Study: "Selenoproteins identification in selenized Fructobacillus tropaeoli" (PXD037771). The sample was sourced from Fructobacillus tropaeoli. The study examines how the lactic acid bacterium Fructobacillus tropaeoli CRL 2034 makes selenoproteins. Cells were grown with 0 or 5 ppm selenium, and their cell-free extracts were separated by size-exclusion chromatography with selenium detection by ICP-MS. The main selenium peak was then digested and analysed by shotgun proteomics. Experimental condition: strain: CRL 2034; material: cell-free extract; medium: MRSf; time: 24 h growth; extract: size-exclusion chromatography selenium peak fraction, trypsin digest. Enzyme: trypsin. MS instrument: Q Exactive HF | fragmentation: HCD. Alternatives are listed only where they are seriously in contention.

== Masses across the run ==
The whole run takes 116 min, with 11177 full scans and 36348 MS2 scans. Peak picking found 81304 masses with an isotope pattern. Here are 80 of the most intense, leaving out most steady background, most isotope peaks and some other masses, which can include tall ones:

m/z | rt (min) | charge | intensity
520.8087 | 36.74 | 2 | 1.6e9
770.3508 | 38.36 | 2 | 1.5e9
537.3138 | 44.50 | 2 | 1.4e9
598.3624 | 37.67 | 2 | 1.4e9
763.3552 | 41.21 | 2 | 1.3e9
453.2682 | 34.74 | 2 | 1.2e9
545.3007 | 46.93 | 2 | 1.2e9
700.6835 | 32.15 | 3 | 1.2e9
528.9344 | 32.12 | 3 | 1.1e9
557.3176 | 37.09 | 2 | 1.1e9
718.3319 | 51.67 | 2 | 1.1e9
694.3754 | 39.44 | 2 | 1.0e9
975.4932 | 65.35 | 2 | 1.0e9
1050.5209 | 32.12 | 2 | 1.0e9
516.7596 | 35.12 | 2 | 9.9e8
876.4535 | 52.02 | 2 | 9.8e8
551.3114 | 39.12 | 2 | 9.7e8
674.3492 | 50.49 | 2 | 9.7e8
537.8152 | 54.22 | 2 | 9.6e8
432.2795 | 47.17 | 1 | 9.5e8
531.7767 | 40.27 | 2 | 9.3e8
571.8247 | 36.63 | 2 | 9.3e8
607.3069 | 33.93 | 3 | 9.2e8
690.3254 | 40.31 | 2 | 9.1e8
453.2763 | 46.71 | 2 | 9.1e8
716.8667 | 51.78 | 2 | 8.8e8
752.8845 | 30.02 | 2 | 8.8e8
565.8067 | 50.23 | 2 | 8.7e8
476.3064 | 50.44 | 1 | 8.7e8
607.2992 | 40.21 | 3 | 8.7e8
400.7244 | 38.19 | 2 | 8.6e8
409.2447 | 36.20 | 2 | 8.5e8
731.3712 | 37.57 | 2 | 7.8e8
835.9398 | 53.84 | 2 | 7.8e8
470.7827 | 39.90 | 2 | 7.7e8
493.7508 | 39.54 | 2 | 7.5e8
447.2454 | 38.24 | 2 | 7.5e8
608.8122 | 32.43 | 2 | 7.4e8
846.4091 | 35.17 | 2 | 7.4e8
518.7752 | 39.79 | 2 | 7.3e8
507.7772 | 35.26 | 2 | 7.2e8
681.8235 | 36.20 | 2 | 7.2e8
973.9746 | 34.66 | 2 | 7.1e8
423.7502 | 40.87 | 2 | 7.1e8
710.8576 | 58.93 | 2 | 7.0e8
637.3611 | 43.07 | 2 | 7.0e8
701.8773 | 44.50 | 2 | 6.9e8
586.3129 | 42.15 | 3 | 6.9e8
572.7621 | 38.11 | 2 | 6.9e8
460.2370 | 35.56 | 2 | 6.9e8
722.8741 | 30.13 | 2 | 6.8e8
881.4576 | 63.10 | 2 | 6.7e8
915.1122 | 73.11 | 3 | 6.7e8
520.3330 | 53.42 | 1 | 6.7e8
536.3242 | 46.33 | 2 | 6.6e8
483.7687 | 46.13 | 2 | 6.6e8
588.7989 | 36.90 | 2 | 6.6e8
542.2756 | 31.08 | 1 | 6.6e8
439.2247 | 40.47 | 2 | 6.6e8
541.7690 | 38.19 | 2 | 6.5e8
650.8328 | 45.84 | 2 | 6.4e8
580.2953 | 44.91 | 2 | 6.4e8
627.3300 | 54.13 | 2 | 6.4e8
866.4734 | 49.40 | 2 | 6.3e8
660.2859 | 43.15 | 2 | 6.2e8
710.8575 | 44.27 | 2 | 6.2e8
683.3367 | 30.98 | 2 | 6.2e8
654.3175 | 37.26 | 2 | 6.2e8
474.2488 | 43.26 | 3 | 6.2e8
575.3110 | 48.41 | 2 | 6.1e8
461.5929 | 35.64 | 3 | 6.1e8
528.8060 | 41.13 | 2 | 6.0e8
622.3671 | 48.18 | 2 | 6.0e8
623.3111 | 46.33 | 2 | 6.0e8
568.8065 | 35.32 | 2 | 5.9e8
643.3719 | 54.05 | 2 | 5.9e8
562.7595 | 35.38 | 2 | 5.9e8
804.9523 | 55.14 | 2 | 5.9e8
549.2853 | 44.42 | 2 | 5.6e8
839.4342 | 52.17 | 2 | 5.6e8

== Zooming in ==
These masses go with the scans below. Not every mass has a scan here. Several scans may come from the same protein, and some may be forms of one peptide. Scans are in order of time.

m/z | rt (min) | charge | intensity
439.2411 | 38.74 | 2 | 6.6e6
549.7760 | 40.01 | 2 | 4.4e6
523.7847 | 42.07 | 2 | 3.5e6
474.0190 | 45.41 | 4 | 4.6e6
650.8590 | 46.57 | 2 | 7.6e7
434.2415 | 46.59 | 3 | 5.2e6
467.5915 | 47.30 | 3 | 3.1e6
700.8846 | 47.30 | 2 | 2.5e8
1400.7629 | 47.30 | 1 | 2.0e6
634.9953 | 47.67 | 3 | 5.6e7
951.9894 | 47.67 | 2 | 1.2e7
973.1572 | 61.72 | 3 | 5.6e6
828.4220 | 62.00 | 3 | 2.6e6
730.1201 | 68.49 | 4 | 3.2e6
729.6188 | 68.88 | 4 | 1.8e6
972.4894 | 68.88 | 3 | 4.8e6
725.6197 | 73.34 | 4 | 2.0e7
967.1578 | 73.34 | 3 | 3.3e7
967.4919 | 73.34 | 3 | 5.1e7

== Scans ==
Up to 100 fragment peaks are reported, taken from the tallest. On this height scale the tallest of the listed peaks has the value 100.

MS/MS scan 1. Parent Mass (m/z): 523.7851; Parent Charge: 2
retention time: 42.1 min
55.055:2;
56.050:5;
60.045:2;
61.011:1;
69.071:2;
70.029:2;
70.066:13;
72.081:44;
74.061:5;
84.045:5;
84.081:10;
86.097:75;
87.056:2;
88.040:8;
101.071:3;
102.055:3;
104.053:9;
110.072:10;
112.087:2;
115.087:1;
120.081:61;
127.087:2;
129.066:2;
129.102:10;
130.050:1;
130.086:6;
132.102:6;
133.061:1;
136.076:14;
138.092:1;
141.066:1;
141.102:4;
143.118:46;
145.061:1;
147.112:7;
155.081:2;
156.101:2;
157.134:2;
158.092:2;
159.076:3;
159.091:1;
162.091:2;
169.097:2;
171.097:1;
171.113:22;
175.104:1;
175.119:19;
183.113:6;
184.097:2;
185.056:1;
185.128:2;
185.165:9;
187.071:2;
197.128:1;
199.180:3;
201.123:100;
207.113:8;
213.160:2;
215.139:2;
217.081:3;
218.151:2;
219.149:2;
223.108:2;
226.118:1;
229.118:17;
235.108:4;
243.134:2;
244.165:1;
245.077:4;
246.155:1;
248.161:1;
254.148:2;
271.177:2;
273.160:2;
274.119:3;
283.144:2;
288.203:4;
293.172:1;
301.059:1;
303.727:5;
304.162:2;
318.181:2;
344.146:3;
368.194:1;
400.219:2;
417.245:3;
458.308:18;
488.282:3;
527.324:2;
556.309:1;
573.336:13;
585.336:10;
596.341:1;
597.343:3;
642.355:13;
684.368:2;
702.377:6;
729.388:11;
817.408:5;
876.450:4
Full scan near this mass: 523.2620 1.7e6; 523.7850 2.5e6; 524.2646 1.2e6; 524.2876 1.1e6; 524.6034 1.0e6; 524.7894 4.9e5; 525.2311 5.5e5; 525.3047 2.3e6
Assigned peaks:
60.05,S immonium
70.07,P immonium
72.08,V immonium
84.05,E-H2O immonium
86.10,L/I immonium
102.06,E immonium
112.09,R-NH3 immonium
120.08,F immonium
127.09,int GP-CO
141.10,int PA-CO
143.12,a2
145.06,int SG
155.08,int GP
157.13,int AL-CO
158.09,y1-NH3
169.10,int PA
171.11,b2
175.12,y1
185.13,int AL
207.11,int FS-CO
215.14,int LE-CO
226.12,int GPA
235.11,int FS
243.13,int LE
293.17,y5++
304.16,y2
318.18,b3
400.22,y3-NH3
417.25,y3
488.28,y4
585.34,y5
642.36,y6
729.39,y7
876.45,y8
Possible sequences:
- AVFSGPALER: 99%
From: Ribose-phosphate pyrophosphokinase (prsA, A0A3F3HGJ3)

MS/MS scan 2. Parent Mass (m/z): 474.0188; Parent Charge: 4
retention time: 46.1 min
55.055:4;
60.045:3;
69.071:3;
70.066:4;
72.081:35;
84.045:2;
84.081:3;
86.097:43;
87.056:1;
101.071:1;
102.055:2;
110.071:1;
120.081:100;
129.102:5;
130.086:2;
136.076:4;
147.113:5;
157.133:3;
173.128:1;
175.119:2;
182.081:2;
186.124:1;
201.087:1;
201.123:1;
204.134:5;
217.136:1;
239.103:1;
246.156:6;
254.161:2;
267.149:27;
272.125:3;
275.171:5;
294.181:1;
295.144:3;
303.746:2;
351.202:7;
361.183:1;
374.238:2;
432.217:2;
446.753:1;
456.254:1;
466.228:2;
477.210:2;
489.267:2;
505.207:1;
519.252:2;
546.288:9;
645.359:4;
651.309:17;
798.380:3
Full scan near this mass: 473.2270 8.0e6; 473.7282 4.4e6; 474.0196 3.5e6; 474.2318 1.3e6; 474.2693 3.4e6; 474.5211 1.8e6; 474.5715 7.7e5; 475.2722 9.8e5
Assigned peaks:
60.05,S immonium
70.07,P immonium
72.08,V immonium
84.05,E-H2O immonium
84.08,K-NH3 immonium
86.10,L/I immonium
87.06,N immonium
102.06,E immonium
129.10,y1-H2O
130.09,y1-NH3
147.11,y1
186.12,y2-H2O
204.13,y2
254.16,b2
272.13,int VGD
275.17,y3
374.24,y4
446.75,b8++
489.27,y5
546.29,y6
645.36,y7
Possible sequences:
- RPKPNVAEVGSIVGDVAGK: 99%
From: Ribose-phosphate pyrophosphokinase (prsA, A0A3F3HGJ3)
Likely co-fragmented peptide: FFGQDGFK, 2+, precursor 473.23. Ions: y2 294.18, b2 295.14, y3 351.20, y4 466.23, y6 651.31, y7 798.38

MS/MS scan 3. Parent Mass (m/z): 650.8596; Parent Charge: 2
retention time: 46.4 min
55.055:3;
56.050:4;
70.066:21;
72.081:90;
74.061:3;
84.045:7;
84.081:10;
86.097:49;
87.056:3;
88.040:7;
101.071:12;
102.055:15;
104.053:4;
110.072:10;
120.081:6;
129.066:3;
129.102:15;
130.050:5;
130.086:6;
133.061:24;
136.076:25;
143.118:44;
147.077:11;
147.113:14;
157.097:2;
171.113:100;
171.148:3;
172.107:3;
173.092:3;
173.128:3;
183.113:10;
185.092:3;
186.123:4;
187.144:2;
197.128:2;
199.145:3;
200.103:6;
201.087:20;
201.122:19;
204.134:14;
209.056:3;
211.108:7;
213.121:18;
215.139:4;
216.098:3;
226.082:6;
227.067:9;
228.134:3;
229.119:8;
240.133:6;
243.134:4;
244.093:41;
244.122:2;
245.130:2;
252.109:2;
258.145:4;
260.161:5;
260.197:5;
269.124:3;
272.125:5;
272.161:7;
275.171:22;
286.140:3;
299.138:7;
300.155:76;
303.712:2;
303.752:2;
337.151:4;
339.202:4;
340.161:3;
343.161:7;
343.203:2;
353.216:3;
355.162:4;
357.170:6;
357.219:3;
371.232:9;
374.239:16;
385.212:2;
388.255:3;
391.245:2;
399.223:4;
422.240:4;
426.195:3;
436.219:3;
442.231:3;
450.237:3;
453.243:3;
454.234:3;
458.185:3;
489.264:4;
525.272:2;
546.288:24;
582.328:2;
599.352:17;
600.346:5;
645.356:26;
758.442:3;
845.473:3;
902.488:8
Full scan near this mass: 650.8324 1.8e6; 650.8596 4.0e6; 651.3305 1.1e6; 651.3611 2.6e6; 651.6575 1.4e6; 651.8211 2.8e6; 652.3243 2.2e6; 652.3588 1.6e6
Compared with scan 2, this peptide measures about 592.34 Da lighter. Shared peaks include scan 2's y1, y2, y3, y4, y5, y6 and y7.
Assigned peaks:
72.08,V immonium
84.05,E-H2O immonium
84.08,K-NH3 immonium
86.10,L/I immonium
88.04,D immonium
101.07,int AG-CO
102.06,E immonium
129.07,int AG
129.10,y1-H2O
130.09,y1-NH3
143.12,a2
147.11,y1
157.10,int VG
171.11,b2
173.09,int AE-CO
173.13,int SI-CO
183.11,int SI-H2O
186.12,y2-H2O
201.09,int AE
201.12,int SI
204.13,y2
211.11,int EV-H2O
228.13,int VAG
229.12,int EV
258.15,y3-NH3
272.13,int VGD
272.16,a3
275.17,y3
286.14,int EVG
300.16,b3
343.16,int GDVA
374.24,y4
399.22,b4
489.26,y5
546.29,y6
645.36,y7
758.44,y8
845.47,y9
902.49,y10
Possible sequences:
- VAEVGSIVGDVAGK: 99%
From: Ribose-phosphate pyrophosphokinase (prsA, A0A3F3HGJ3)

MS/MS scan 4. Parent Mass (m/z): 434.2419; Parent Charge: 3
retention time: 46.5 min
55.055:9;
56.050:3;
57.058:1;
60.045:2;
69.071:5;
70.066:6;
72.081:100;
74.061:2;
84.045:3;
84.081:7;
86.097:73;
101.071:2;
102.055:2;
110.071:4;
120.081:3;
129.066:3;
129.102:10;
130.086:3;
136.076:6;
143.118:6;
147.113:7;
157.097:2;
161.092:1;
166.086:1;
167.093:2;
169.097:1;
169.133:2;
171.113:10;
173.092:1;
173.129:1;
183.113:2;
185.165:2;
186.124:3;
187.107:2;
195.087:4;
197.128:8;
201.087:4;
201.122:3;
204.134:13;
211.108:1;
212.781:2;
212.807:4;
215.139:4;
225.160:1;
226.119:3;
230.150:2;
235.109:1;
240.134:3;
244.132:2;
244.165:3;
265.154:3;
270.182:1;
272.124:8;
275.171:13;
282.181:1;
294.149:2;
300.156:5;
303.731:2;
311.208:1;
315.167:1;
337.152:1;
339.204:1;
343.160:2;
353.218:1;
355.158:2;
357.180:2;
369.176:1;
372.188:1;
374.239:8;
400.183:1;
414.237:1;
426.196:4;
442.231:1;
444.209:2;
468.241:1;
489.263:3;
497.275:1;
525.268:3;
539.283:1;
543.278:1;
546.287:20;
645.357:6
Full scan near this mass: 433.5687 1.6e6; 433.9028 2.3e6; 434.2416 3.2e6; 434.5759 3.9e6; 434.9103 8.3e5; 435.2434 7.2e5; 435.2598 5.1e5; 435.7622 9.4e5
Same neutral mass as scan 3, in a different charge state and at about the same time. Shared peaks include scan 3's b3, y1, y2, y3, y4, y5, y6 and y7.
Assigned peaks:
60.05,S immonium
72.08,V immonium
74.06,y1++
84.05,E-H2O immonium
84.08,K-NH3 immonium
86.10,L/I immonium
101.07,int AG-CO
102.06,E immonium
129.07,int AG
129.10,y1-H2O
130.09,y1-NH3
143.12,a2
147.11,y1
157.10,int VG
171.11,b2
173.09,int AE-CO
173.13,int SI-CO
183.11,int SI-H2O
186.12,y2-H2O
187.11,y2-NH3
201.09,int AE
201.12,int SI
204.13,y2
270.18,int IVG
272.12,int VGD
275.17,y3
300.16,b3
343.16,int GDVA
374.24,y4
414.24,y9-H2O++
489.26,y5
525.27,b6-H2O
543.28,b6
546.29,y6
645.36,y7
Possible sequences:
- VAEVGSIVGDVAGK: 99%
From: Ribose-phosphate pyrophosphokinase (prsA, A0A3F3HGJ3)

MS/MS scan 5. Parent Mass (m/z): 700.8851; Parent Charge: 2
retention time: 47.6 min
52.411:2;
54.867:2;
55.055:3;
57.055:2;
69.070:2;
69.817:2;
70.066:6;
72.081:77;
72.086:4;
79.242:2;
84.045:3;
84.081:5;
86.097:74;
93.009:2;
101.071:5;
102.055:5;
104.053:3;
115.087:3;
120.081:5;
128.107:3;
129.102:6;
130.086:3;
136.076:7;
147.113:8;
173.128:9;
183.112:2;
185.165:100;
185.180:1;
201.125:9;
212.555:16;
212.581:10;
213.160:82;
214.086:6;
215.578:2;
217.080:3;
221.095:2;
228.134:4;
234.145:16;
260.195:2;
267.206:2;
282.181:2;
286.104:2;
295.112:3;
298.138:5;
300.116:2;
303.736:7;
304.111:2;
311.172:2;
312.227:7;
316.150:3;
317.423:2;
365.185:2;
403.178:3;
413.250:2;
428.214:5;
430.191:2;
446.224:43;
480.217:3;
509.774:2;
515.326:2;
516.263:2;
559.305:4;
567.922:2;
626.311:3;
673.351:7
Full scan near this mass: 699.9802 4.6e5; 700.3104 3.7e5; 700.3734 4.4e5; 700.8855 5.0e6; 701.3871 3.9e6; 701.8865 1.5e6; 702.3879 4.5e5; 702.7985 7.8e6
Assigned peaks:
70.07,P immonium
72.08,V immonium
84.08,K-NH3 immonium
86.10,L/I immonium
129.10,y1-H2O
130.09,y1-NH3
147.11,y1
173.13,int VT-CO
183.11,int VT-H2O
185.17,a2
201.13,int VT
213.16,b2
217.08,int TD
228.13,int IN
234.15,y2
298.14,int VTD-H2O
300.12,int PDS
312.23,b3
316.15,int VTD
428.21,y4-H2O
430.19,int DSIN
446.22,y4
559.31,y5
673.35,y6
Possible sequences:
- VIVTDSINLPDSK: 99%
From: Ribose-phosphate pyrophosphokinase (prsA, A0A3F3HGJ3)

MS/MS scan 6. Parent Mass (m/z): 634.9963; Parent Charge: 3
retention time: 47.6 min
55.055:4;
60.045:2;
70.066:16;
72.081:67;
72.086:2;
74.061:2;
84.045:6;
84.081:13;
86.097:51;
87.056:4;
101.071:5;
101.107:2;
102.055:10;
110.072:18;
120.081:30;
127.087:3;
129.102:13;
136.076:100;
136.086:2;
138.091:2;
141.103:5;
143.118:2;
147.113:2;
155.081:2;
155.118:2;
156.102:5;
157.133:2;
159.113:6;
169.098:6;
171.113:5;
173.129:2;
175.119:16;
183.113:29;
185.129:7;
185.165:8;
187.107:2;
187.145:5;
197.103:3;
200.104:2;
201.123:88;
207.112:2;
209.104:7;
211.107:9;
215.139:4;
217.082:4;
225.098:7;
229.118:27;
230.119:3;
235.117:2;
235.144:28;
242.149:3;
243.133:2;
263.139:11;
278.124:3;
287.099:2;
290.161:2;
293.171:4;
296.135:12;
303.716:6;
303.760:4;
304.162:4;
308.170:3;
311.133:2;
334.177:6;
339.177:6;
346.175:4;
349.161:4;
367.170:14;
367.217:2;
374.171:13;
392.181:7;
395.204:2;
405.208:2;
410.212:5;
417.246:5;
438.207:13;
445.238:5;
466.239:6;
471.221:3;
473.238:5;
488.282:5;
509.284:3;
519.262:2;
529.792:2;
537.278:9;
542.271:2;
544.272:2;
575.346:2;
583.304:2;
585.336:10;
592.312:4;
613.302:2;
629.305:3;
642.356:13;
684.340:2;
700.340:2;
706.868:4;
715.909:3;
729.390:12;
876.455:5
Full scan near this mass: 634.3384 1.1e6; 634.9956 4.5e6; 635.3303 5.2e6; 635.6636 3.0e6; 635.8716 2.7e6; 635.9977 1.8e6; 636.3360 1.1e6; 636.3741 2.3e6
Against scan 1, the neutral mass is about 856.41 Da heavier. Recurring here: scan 1's y2, y3, y4, y5, y5++, y6, y7 and y8.
Assigned peaks:
60.05,S immonium
70.07,P immonium
72.08,V immonium
84.05,E-H2O immonium
86.10,L/I immonium
102.06,a1
110.07,H immonium
120.08,F immonium
127.09,int GP-CO
136.08,Y immonium
141.10,int PA-CO
143.12,int VA-CO
155.08,int GP
157.13,int AL-CO
169.10,int PA
171.11,int VA
175.12,y1
185.13,int AL
197.10,int SH-CO
201.12,a2
209.10,int HA
211.11,b2-H2O
215.14,int LE-CO
225.10,int SH
229.12,b2
235.14,int VY-CO
242.15,int VAA
243.13,int LE
263.14,int VY
278.12,int ASH-H2O
293.17,y5++
296.14,int ASH
304.16,y2
308.17,int HAV
334.18,int YVA
367.17,int AASH
374.17,b3-H2O
392.18,b3
395.20,int SHAV
417.25,y3
473.24,b4-H2O
488.28,y4
544.27,b5-H2O
583.30,y11-H2O++
585.34,y5
592.31,y11++
642.36,y6
706.87,y14++
729.39,y7
876.46,y8
Possible sequences:
- EVYVAASHAVFSGPALER: 99%
From: Ribose-phosphate pyrophosphokinase (prsA, A0A3F3HGJ3)

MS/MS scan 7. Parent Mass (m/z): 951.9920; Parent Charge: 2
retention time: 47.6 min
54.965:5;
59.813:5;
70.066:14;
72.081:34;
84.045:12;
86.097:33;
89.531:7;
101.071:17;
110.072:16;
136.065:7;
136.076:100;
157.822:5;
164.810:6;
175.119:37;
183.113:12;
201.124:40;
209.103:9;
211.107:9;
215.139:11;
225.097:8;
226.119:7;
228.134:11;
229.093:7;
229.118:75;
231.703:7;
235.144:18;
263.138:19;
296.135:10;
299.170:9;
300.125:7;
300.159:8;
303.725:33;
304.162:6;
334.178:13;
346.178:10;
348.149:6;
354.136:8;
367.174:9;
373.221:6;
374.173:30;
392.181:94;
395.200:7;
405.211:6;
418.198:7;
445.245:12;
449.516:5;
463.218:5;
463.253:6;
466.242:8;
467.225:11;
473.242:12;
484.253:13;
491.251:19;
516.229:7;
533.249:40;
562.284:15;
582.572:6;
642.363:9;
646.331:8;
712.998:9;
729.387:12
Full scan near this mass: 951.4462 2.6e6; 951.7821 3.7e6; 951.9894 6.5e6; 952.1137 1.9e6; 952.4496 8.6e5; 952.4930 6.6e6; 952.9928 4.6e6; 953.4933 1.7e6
The same neutral mass as scan 6, in a different charge state and at about the same time. Recurring here: scan 6's b2, b3, y1, y2, y6 and y7.
Assigned peaks:
70.07,P immonium
72.08,V immonium
84.05,E-H2O immonium
86.10,L/I immonium
110.07,H immonium
136.08,Y immonium
175.12,y1
201.12,a2
209.10,int HA
211.11,b2-H2O
225.10,int SH
226.12,int GPA
229.12,b2
235.14,int VY-CO
263.14,int VY
296.14,int ASH
304.16,y2
334.18,int YVA
367.17,int AASH
374.17,b3-H2O
392.18,b3
405.21,int YVAA
463.25,a4
473.24,b4-H2O
491.25,b4
562.28,b5
642.36,y6
729.39,y7
Possible sequences:
- EVYVAASHAVFSGPALER: 90%
From: Ribose-phosphate pyrophosphokinase (prsA, A0A3F3HGJ3)

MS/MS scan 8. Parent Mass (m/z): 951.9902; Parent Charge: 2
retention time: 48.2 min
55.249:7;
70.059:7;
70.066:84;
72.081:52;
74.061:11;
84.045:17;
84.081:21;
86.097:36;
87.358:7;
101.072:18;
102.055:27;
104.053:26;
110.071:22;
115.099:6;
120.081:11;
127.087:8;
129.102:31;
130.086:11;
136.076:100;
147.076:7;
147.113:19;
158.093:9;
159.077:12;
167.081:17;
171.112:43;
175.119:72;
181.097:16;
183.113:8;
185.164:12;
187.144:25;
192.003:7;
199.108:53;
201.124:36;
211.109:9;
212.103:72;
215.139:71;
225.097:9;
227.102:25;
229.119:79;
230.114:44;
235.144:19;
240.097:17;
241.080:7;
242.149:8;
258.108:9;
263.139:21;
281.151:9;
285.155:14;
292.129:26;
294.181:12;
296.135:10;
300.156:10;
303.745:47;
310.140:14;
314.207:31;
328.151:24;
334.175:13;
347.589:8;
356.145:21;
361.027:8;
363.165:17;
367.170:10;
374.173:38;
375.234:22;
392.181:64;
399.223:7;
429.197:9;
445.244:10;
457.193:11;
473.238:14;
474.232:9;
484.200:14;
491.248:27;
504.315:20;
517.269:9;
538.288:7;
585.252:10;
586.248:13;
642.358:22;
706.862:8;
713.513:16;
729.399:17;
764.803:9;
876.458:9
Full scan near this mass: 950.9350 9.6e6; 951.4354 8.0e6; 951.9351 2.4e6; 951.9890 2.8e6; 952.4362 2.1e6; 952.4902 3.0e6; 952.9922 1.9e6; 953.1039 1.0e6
The same neutral mass as scan 6, in a different charge state. Shared peaks include scan 6's b2, b3, y1, y6, y8 and y14++.
Assigned peaks:
70.07,P immonium
72.08,V immonium
84.05,E-H2O immonium
86.10,L/I immonium
102.06,a1
110.07,H immonium
120.08,F immonium
136.08,Y immonium
158.09,y1-NH3
175.12,y1
201.12,a2
211.11,b2-H2O
212.10,int AAS-H2O
229.12,b2
230.11,int AAS
242.15,int VAA
292.13,int FSG
296.14,int ASH
334.18,int YVA
367.17,int AASH
374.17,b3-H2O
392.18,b3
473.24,b4-H2O
491.25,b4
642.36,y6
706.86,y14++
876.46,y8
Possible sequences:
- EVYVAASHAVFSGPALER: 90%
From: Ribose-phosphate pyrophosphokinase (prsA, A0A3F3HGJ3)

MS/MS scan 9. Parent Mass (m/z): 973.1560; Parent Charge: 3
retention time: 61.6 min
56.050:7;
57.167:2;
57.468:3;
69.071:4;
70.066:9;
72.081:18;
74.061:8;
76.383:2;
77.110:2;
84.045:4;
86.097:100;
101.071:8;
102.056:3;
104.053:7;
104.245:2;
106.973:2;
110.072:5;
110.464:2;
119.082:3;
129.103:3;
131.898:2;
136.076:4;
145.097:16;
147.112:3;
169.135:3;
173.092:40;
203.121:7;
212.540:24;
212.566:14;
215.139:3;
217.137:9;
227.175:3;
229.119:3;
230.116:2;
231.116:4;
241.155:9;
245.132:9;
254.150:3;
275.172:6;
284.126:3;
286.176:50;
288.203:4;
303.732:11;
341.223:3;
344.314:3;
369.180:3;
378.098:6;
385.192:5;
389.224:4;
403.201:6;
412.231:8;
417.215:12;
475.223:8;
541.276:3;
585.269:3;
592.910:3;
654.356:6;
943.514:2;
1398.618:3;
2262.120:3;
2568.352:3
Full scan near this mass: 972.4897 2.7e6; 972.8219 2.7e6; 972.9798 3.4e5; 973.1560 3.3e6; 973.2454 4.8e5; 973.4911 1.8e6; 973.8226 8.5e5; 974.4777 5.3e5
Assigned peaks:
72.08,V immonium
74.06,y1++
84.05,E-H2O immonium
86.10,L/I immonium
101.07,Q immonium
102.06,E immonium
104.05,M immonium
110.07,H immonium
129.10,y1-H2O
145.10,a2
147.11,y1
173.09,b2
203.12,int MV-CO
215.14,int TI
217.14,int IM-CO
229.12,int ID
230.12,int TQ
231.12,int MV
245.13,int IM
275.17,y3
286.18,b3
378.10,int DDM(ox)
389.22,a4
412.23,y4
417.22,b4
541.28,y5
654.36,y6
2262.12,b22
Possible sequences:
- TAIMVDDM(ox)IDTAGTITQGAQLVLEHGAK with an M+2 precursor: 90%
From: Ribose-phosphate pyrophosphokinase (prsA, A0A3F3HGJ3)

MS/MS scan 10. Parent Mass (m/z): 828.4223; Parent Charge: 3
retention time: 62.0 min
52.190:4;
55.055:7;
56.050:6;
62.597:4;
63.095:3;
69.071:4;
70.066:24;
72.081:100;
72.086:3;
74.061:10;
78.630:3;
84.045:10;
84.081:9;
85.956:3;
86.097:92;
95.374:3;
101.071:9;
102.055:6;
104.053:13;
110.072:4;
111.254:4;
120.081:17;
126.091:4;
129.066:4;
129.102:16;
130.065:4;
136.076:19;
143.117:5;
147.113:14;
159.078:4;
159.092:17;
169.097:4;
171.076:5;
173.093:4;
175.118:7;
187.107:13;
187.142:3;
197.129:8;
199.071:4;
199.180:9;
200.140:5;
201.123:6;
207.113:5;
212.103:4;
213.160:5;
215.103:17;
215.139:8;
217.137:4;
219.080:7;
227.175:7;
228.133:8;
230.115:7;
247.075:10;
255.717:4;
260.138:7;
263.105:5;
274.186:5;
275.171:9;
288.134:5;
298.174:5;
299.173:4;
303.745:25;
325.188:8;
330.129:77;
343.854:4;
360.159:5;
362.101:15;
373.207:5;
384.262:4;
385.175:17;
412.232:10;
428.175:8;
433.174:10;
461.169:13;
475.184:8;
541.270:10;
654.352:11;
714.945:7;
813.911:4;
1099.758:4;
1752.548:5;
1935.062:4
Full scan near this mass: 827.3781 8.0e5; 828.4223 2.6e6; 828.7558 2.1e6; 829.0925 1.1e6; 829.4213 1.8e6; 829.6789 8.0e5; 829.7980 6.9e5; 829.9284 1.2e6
Assigned peaks:
72.08,V immonium
74.06,y1++
84.05,E-H2O immonium
84.08,K-NH3 immonium
86.10,L/I immonium
101.07,Q immonium
102.06,E immonium
104.05,M immonium
110.07,H immonium
129.07,int AG
129.10,y1-H2O
147.11,y1
159.08,int GT
173.09,int TA
187.11,a2
187.14,int TI-CO
197.13,int TI-H2O
200.14,y2-H2O
201.12,y2-NH3
212.10,int TQ-H2O
213.16,int LV
215.10,b2
215.14,int TI
219.08,int DM-CO
230.12,int TQ
247.08,int DM
275.17,y3
330.13,b3
360.16,int DMI
362.10,int DDM
373.21,int GTIT
412.23,y4
433.17,a4
461.17,b4
475.18,int DDMI
541.27,y5
654.35,y6
Possible sequences:
- VDDMIDTAGTITQGAQLVLEHGAK: 90%
From: Ribose-phosphate pyrophosphokinase (prsA, A0A3F3HGJ3)

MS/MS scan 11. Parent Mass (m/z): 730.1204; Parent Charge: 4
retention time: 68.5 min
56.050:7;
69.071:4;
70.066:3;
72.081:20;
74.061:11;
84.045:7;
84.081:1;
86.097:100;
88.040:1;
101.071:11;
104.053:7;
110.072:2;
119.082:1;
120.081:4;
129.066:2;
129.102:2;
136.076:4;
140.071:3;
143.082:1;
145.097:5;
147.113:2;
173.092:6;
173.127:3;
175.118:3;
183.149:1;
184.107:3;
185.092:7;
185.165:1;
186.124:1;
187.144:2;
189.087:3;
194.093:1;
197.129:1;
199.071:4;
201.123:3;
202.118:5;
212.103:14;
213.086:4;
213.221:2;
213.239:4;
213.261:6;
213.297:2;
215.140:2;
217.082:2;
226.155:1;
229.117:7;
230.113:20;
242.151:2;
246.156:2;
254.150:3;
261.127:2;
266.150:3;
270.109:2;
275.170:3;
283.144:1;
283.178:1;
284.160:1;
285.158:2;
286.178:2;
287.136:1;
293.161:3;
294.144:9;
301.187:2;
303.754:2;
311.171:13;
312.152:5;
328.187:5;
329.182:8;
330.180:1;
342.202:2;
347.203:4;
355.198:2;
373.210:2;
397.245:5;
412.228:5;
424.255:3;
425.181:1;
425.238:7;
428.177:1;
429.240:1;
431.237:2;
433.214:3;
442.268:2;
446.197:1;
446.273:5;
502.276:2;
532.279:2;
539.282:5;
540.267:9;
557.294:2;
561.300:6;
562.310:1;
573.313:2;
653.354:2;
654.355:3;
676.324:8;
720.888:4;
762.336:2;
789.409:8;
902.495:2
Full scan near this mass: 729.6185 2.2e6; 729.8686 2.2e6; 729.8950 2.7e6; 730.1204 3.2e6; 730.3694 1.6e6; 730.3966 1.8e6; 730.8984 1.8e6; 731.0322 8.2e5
Assigned peaks:
72.08,V immonium
74.06,y1++
84.05,E-H2O immonium
84.08,K-NH3 immonium
86.10,L/I immonium
88.04,D immonium
101.07,Q immonium
104.05,M immonium
110.07,H immonium
129.10,y1-H2O
145.10,a2
147.11,y1
173.09,b2
201.12,y2-NH3
212.10,int TAG-H2O
230.11,int TAG
275.17,y3
286.18,b3
287.14,int TQG
342.20,int VLE
373.21,int GTIT
412.23,y4
425.24,y8-NH3++
433.21,b4
532.28,b5
654.36,y6
762.34,b7
Possible sequences:
- TAIM(ox)VDDMIDTAGTITQGAQLVLEHGAK with an M+2 precursor: 50%
From: Ribose-phosphate pyrophosphokinase (prsA, A0A3F3HGJ3), if the peptide is right

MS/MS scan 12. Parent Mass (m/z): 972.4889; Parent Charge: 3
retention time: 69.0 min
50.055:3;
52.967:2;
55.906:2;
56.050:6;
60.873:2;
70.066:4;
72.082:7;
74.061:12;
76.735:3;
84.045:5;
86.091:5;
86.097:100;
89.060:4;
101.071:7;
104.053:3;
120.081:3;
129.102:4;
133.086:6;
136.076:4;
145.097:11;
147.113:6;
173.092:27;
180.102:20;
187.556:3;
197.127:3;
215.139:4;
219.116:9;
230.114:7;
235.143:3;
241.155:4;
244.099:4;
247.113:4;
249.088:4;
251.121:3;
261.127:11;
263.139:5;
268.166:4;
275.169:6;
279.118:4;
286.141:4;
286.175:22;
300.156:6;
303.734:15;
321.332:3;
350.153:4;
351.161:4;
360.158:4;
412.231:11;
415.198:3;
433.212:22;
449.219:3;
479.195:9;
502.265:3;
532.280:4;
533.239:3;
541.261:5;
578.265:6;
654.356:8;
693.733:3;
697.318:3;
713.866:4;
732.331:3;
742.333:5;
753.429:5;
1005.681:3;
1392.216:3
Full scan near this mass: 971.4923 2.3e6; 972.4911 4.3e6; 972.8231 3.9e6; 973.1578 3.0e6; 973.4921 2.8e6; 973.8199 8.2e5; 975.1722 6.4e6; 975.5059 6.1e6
Compared with scan 10, the neutral mass is about 432.20 Da heavier. Recurring here: that scan's y1, y1++, y3, y4 and y6.
Assigned peaks:
72.08,V immonium
74.06,y1++
84.05,E-H2O immonium
86.10,L/I immonium
101.07,Q immonium
104.05,M immonium
129.10,y1-H2O
145.10,a2
147.11,y1
173.09,b2
197.13,int TI-H2O
215.14,int TI
219.12,int M(ox)V-CO
230.11,int TQ
247.11,int M(ox)V
261.13,int IM(ox)
268.17,b3-H2O
275.17,y3
286.18,b3
360.16,int DMI
412.23,y4
415.20,b4-H2O
433.21,b4
532.28,b5
654.36,y6
753.43,y7
Possible sequences:
- TAIM(ox)VDDMIDTAGTITQGAQLVLEHGAK: 90%
From: Ribose-phosphate pyrophosphokinase (prsA, A0A3F3HGJ3)

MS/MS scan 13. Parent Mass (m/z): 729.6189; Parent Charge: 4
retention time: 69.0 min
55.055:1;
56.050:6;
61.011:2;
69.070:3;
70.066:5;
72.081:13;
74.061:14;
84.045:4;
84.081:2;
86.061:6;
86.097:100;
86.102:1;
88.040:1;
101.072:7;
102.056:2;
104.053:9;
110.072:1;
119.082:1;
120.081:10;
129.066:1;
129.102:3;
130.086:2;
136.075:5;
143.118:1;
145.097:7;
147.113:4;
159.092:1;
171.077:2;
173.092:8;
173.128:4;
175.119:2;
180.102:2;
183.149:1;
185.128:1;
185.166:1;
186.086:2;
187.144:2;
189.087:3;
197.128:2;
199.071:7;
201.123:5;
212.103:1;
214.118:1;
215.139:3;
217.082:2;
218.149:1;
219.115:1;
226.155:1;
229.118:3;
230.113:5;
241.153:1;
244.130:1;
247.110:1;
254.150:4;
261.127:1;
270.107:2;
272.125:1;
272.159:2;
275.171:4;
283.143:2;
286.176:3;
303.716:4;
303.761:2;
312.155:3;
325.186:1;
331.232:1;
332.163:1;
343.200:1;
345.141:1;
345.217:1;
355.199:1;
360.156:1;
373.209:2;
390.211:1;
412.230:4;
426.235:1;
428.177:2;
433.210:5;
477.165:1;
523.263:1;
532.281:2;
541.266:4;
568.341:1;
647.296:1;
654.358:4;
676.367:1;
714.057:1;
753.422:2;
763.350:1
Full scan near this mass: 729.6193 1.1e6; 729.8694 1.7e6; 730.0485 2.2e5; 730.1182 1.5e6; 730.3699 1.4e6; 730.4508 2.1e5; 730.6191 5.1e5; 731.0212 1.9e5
Same neutral mass as scan 12, in a different charge state and at about the same time. Shared peaks include scan 12's b4, b5, y1, y1++, y3, y4, y6 and y7.
Assigned peaks:
72.08,V immonium
74.06,y1++
84.05,E-H2O immonium
84.08,K-NH3 immonium
86.10,L/I immonium
88.04,D immonium
101.07,Q immonium
102.06,E immonium
104.05,M immonium
110.07,H immonium
129.07,int AG
129.10,y1-H2O
130.09,y1-NH3
145.10,a2
147.11,y1
173.09,b2
185.13,int AI
186.09,int QG
187.14,int TI-CO
189.09,int DT-CO
197.13,int TI-H2O
199.07,int DT-H2O
201.12,y2-NH3
212.10,int TQ-H2O
215.14,int TI
217.08,int DT
218.15,y2
219.12,int M(ox)V-CO
229.12,int ID
230.11,int TQ
247.11,int M(ox)V
254.15,int GTI-H2O
261.13,int IM(ox)
272.16,int GTI
275.17,y3
286.18,b3
325.19,int ITQ-H2O
332.16,int AIM(ox)
343.20,int ITQ
345.14,int DTAG
360.16,int DMI
373.21,int GTIT
412.23,y4
433.21,b4
477.17,int M(ox)VDD
523.26,y5-H2O
532.28,b5
541.27,y5
647.30,b6
654.36,y6
676.37,y13++
753.42,y7
Possible sequences:
- TAIM(ox)VDDMIDTAGTITQGAQLVLEHGAK: 90%
From: Ribose-phosphate pyrophosphokinase (prsA, A0A3F3HGJ3)

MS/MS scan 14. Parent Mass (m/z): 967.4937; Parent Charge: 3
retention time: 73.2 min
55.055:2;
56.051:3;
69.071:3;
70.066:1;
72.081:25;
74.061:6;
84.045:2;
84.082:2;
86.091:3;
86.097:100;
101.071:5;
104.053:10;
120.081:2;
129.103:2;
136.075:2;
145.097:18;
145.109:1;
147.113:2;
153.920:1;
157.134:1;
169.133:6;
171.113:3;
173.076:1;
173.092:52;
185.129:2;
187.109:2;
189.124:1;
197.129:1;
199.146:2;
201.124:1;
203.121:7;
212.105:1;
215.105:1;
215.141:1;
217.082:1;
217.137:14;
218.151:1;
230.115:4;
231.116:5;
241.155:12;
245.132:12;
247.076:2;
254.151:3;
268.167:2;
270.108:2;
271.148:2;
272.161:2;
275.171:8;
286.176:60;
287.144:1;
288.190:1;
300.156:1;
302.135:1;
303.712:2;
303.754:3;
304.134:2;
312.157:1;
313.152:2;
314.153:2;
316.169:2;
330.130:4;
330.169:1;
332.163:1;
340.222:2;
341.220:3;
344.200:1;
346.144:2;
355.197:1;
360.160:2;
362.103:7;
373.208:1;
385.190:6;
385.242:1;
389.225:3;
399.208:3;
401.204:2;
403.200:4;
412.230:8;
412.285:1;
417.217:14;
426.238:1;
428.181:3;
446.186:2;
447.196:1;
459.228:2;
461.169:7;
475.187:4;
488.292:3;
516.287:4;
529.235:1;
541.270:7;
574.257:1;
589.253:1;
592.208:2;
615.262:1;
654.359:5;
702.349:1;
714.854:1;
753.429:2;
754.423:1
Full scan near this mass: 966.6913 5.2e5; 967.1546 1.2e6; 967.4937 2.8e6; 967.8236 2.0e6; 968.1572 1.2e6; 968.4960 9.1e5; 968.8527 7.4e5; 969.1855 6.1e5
Assigned peaks:
72.08,V immonium
74.06,y1++
84.05,E-H2O immonium
84.08,K-NH3 immonium
86.10,L/I immonium
101.07,Q immonium
104.05,M immonium
129.10,y1-H2O
145.10,a2
147.11,y1
157.13,int AI-CO
173.09,b2
185.13,int AI
187.11,int VD-CO
197.13,int TI-H2O
201.12,y2-NH3
203.12,int MV-CO
212.11,int TQ-H2O
215.11,int VD
215.14,int TI
217.08,int DT
217.14,int IM-CO
218.15,y2
230.12,int TQ
231.12,int MV
245.13,int IM
247.08,int DM
254.15,int GTI-H2O
268.17,b3-H2O
272.16,int GTI
275.17,y3
286.18,b3
312.16,int IDT-H2O
316.17,int AIM
330.13,int VDD
330.17,int IDT
341.22,int QLV
344.20,int IMV
346.14,int MVD
360.16,int DMI
362.10,int DDM
373.21,int GTIT
389.23,a4
399.21,b4-H2O
401.20,int IDTA
412.23,y4
417.22,b4
459.23,int IMVD
461.17,int MVDD
475.19,int DDMI
488.29,a5
516.29,b5
541.27,y5
654.36,y6
753.43,y7
Possible sequences:
- TAIMVDDMIDTAGTITQGAQLVLEHGAK with an M+1 precursor: 90%
From: Ribose-phosphate pyrophosphokinase (prsA, A0A3F3HGJ3)

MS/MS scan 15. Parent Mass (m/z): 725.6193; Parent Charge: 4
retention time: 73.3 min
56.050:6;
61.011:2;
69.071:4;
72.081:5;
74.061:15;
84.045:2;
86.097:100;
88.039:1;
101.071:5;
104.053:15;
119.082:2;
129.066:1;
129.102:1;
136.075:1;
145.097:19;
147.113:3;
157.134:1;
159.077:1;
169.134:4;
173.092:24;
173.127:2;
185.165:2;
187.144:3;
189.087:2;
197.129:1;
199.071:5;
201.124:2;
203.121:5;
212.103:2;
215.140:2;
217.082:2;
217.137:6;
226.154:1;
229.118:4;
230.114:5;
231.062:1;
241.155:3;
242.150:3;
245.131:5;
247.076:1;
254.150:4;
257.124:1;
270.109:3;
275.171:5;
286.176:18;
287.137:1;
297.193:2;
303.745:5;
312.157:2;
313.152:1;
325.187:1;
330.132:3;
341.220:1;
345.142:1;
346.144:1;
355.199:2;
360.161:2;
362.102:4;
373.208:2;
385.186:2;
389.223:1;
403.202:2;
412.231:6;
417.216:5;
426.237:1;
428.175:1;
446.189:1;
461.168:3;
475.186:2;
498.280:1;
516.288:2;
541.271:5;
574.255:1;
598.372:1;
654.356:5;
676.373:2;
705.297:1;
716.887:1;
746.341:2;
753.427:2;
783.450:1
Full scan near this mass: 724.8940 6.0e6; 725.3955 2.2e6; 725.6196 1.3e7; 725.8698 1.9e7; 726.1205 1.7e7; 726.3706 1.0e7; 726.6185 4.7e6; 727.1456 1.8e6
Relative to scan 12, the neutral mass is about 16.00 Da lighter. The peaks in common include that scan's b2, b3, y1, y1++, y3, y4, y6 and y7. Moved by the same mass: that scan's b4 to 417.22, b5 to 516.29.
Assigned peaks:
72.08,V immonium
74.06,y1++
84.05,E-H2O immonium
86.10,L/I immonium
88.04,D immonium
101.07,Q immonium
104.05,M immonium
129.07,int AG
129.10,y1-H2O
145.10,a2
147.11,y1
159.08,int GT
173.09,b2
187.14,int TI-CO
189.09,int DT-CO
197.13,int TI-H2O
199.07,int DT-H2O
201.12,y2-NH3
212.10,int TQ-H2O
215.14,int TI
217.08,int DT
217.14,int IM-CO
229.12,int ID
230.11,int TQ
231.06,int DD
242.15,int QL
245.13,int IM
247.08,int DM
257.12,int QGA
275.17,y3
286.18,b3
287.14,int TQG
330.13,int VDD
341.22,int QLV
345.14,int DTAG
346.14,int MVD
360.16,int DMI
362.10,int DDM
373.21,int GTIT
385.19,int QGAQ
389.22,a4
412.23,y4
417.22,b4
461.17,int MVDD
475.19,int DDMI
498.28,b5-H2O
516.29,b5
541.27,y5
654.36,y6
676.37,y13++
746.34,b7
753.43,y7
Possible sequences:
- TAIMVDDMIDTAGTITQGAQLVLEHGAK: 90%
From: Ribose-phosphate pyrophosphokinase (prsA, A0A3F3HGJ3)

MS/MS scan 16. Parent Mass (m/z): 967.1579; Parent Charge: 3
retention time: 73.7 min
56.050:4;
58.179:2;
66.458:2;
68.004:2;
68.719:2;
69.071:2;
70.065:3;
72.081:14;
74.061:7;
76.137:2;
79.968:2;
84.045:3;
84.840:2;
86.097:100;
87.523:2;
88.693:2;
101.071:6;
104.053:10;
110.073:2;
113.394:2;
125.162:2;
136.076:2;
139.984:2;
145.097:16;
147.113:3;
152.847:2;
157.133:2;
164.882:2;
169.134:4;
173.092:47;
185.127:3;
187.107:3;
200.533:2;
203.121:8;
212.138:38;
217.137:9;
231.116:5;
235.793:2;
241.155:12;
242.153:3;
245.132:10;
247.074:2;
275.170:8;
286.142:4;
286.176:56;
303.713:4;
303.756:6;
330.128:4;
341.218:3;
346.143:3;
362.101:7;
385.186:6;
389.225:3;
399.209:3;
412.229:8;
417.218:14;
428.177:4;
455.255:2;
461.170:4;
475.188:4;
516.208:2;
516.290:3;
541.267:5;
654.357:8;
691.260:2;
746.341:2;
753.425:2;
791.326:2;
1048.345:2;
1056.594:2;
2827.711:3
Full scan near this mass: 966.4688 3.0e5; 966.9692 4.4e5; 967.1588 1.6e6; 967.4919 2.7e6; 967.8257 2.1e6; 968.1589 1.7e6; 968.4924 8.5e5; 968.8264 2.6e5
Same neutral mass as scan 15, in a different charge state and at about the same time. Recurring here: that scan's b7, y1, y1++, y3, y4, y5, y6 and y7.
Assigned peaks:
72.08,V immonium
74.06,y1++
84.05,E-H2O immonium
86.10,L/I immonium
101.07,Q immonium
104.05,M immonium
110.07,H immonium
145.10,a2
147.11,y1
157.13,int AI-CO
173.09,b2
185.13,int AI
203.12,int MV-CO
217.14,int IM-CO
231.12,int MV
245.13,int IM
247.07,int DM
275.17,y3
286.18,b3
330.13,int VDD
341.22,int QLV
346.14,int MVD
362.10,int DDM
385.19,int QGAQ
389.23,a4
399.21,b4-H2O
412.23,y4
417.22,b4
461.17,int MVDD
475.19,int DDMI
516.29,b5
541.27,y5
654.36,y6
746.34,b7
753.43,y7
Possible sequences:
- TAIMVDDMIDTAGTITQGAQLVLEHGAK: 90%
From: Ribose-phosphate pyrophosphokinase (prsA, A0A3F3HGJ3)

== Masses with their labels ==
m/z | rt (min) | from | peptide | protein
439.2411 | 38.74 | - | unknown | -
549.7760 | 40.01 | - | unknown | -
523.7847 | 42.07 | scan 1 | AVFSGPALER | prsA
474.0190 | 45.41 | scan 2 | RPKPNVAEVGSIVGDVAGK | prsA
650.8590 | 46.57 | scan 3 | VAEVGSIVGDVAGK | prsA
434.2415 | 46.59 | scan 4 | VAEVGSIVGDVAGK | prsA
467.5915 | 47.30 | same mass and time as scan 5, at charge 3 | VIVTDSINLPDSK | prsA
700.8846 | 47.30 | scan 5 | VIVTDSINLPDSK | prsA
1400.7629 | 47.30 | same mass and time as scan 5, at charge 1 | VIVTDSINLPDSK | prsA
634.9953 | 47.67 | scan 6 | EVYVAASHAVFSGPALER | prsA
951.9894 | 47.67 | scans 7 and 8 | EVYVAASHAVFSGPALER | prsA
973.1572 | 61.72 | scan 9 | TAIMVDDM(ox)IDTAGTITQGAQLVLEHGAK with an M+2 precursor | prsA
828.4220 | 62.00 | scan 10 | VDDMIDTAGTITQGAQLVLEHGAK | prsA
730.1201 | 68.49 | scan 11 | TAIM(ox)VDDMIDTAGTITQGAQLVLEHGAK with an M+2 precursor (uncertain) | prsA, if the peptide is right
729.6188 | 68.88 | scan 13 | TAIM(ox)VDDMIDTAGTITQGAQLVLEHGAK | prsA
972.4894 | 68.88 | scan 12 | TAIM(ox)VDDMIDTAGTITQGAQLVLEHGAK | prsA
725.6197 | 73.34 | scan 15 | TAIMVDDMIDTAGTITQGAQLVLEHGAK | prsA
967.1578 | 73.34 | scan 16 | TAIMVDDMIDTAGTITQGAQLVLEHGAK | prsA
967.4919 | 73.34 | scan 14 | TAIMVDDMIDTAGTITQGAQLVLEHGAK with an M+1 precursor | prsA

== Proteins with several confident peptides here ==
- Scans 1, 2, 3, 4, 5, 6, 7, 8, 9, 10, 12, 13, 14, 15 and 16: 7 peptides of Ribose-phosphate pyrophosphokinase (prsA, A0A3F3HGJ3). These scans cover residues 201-265 and 274-286 of its 329 residues. Scan 11 may belong here too.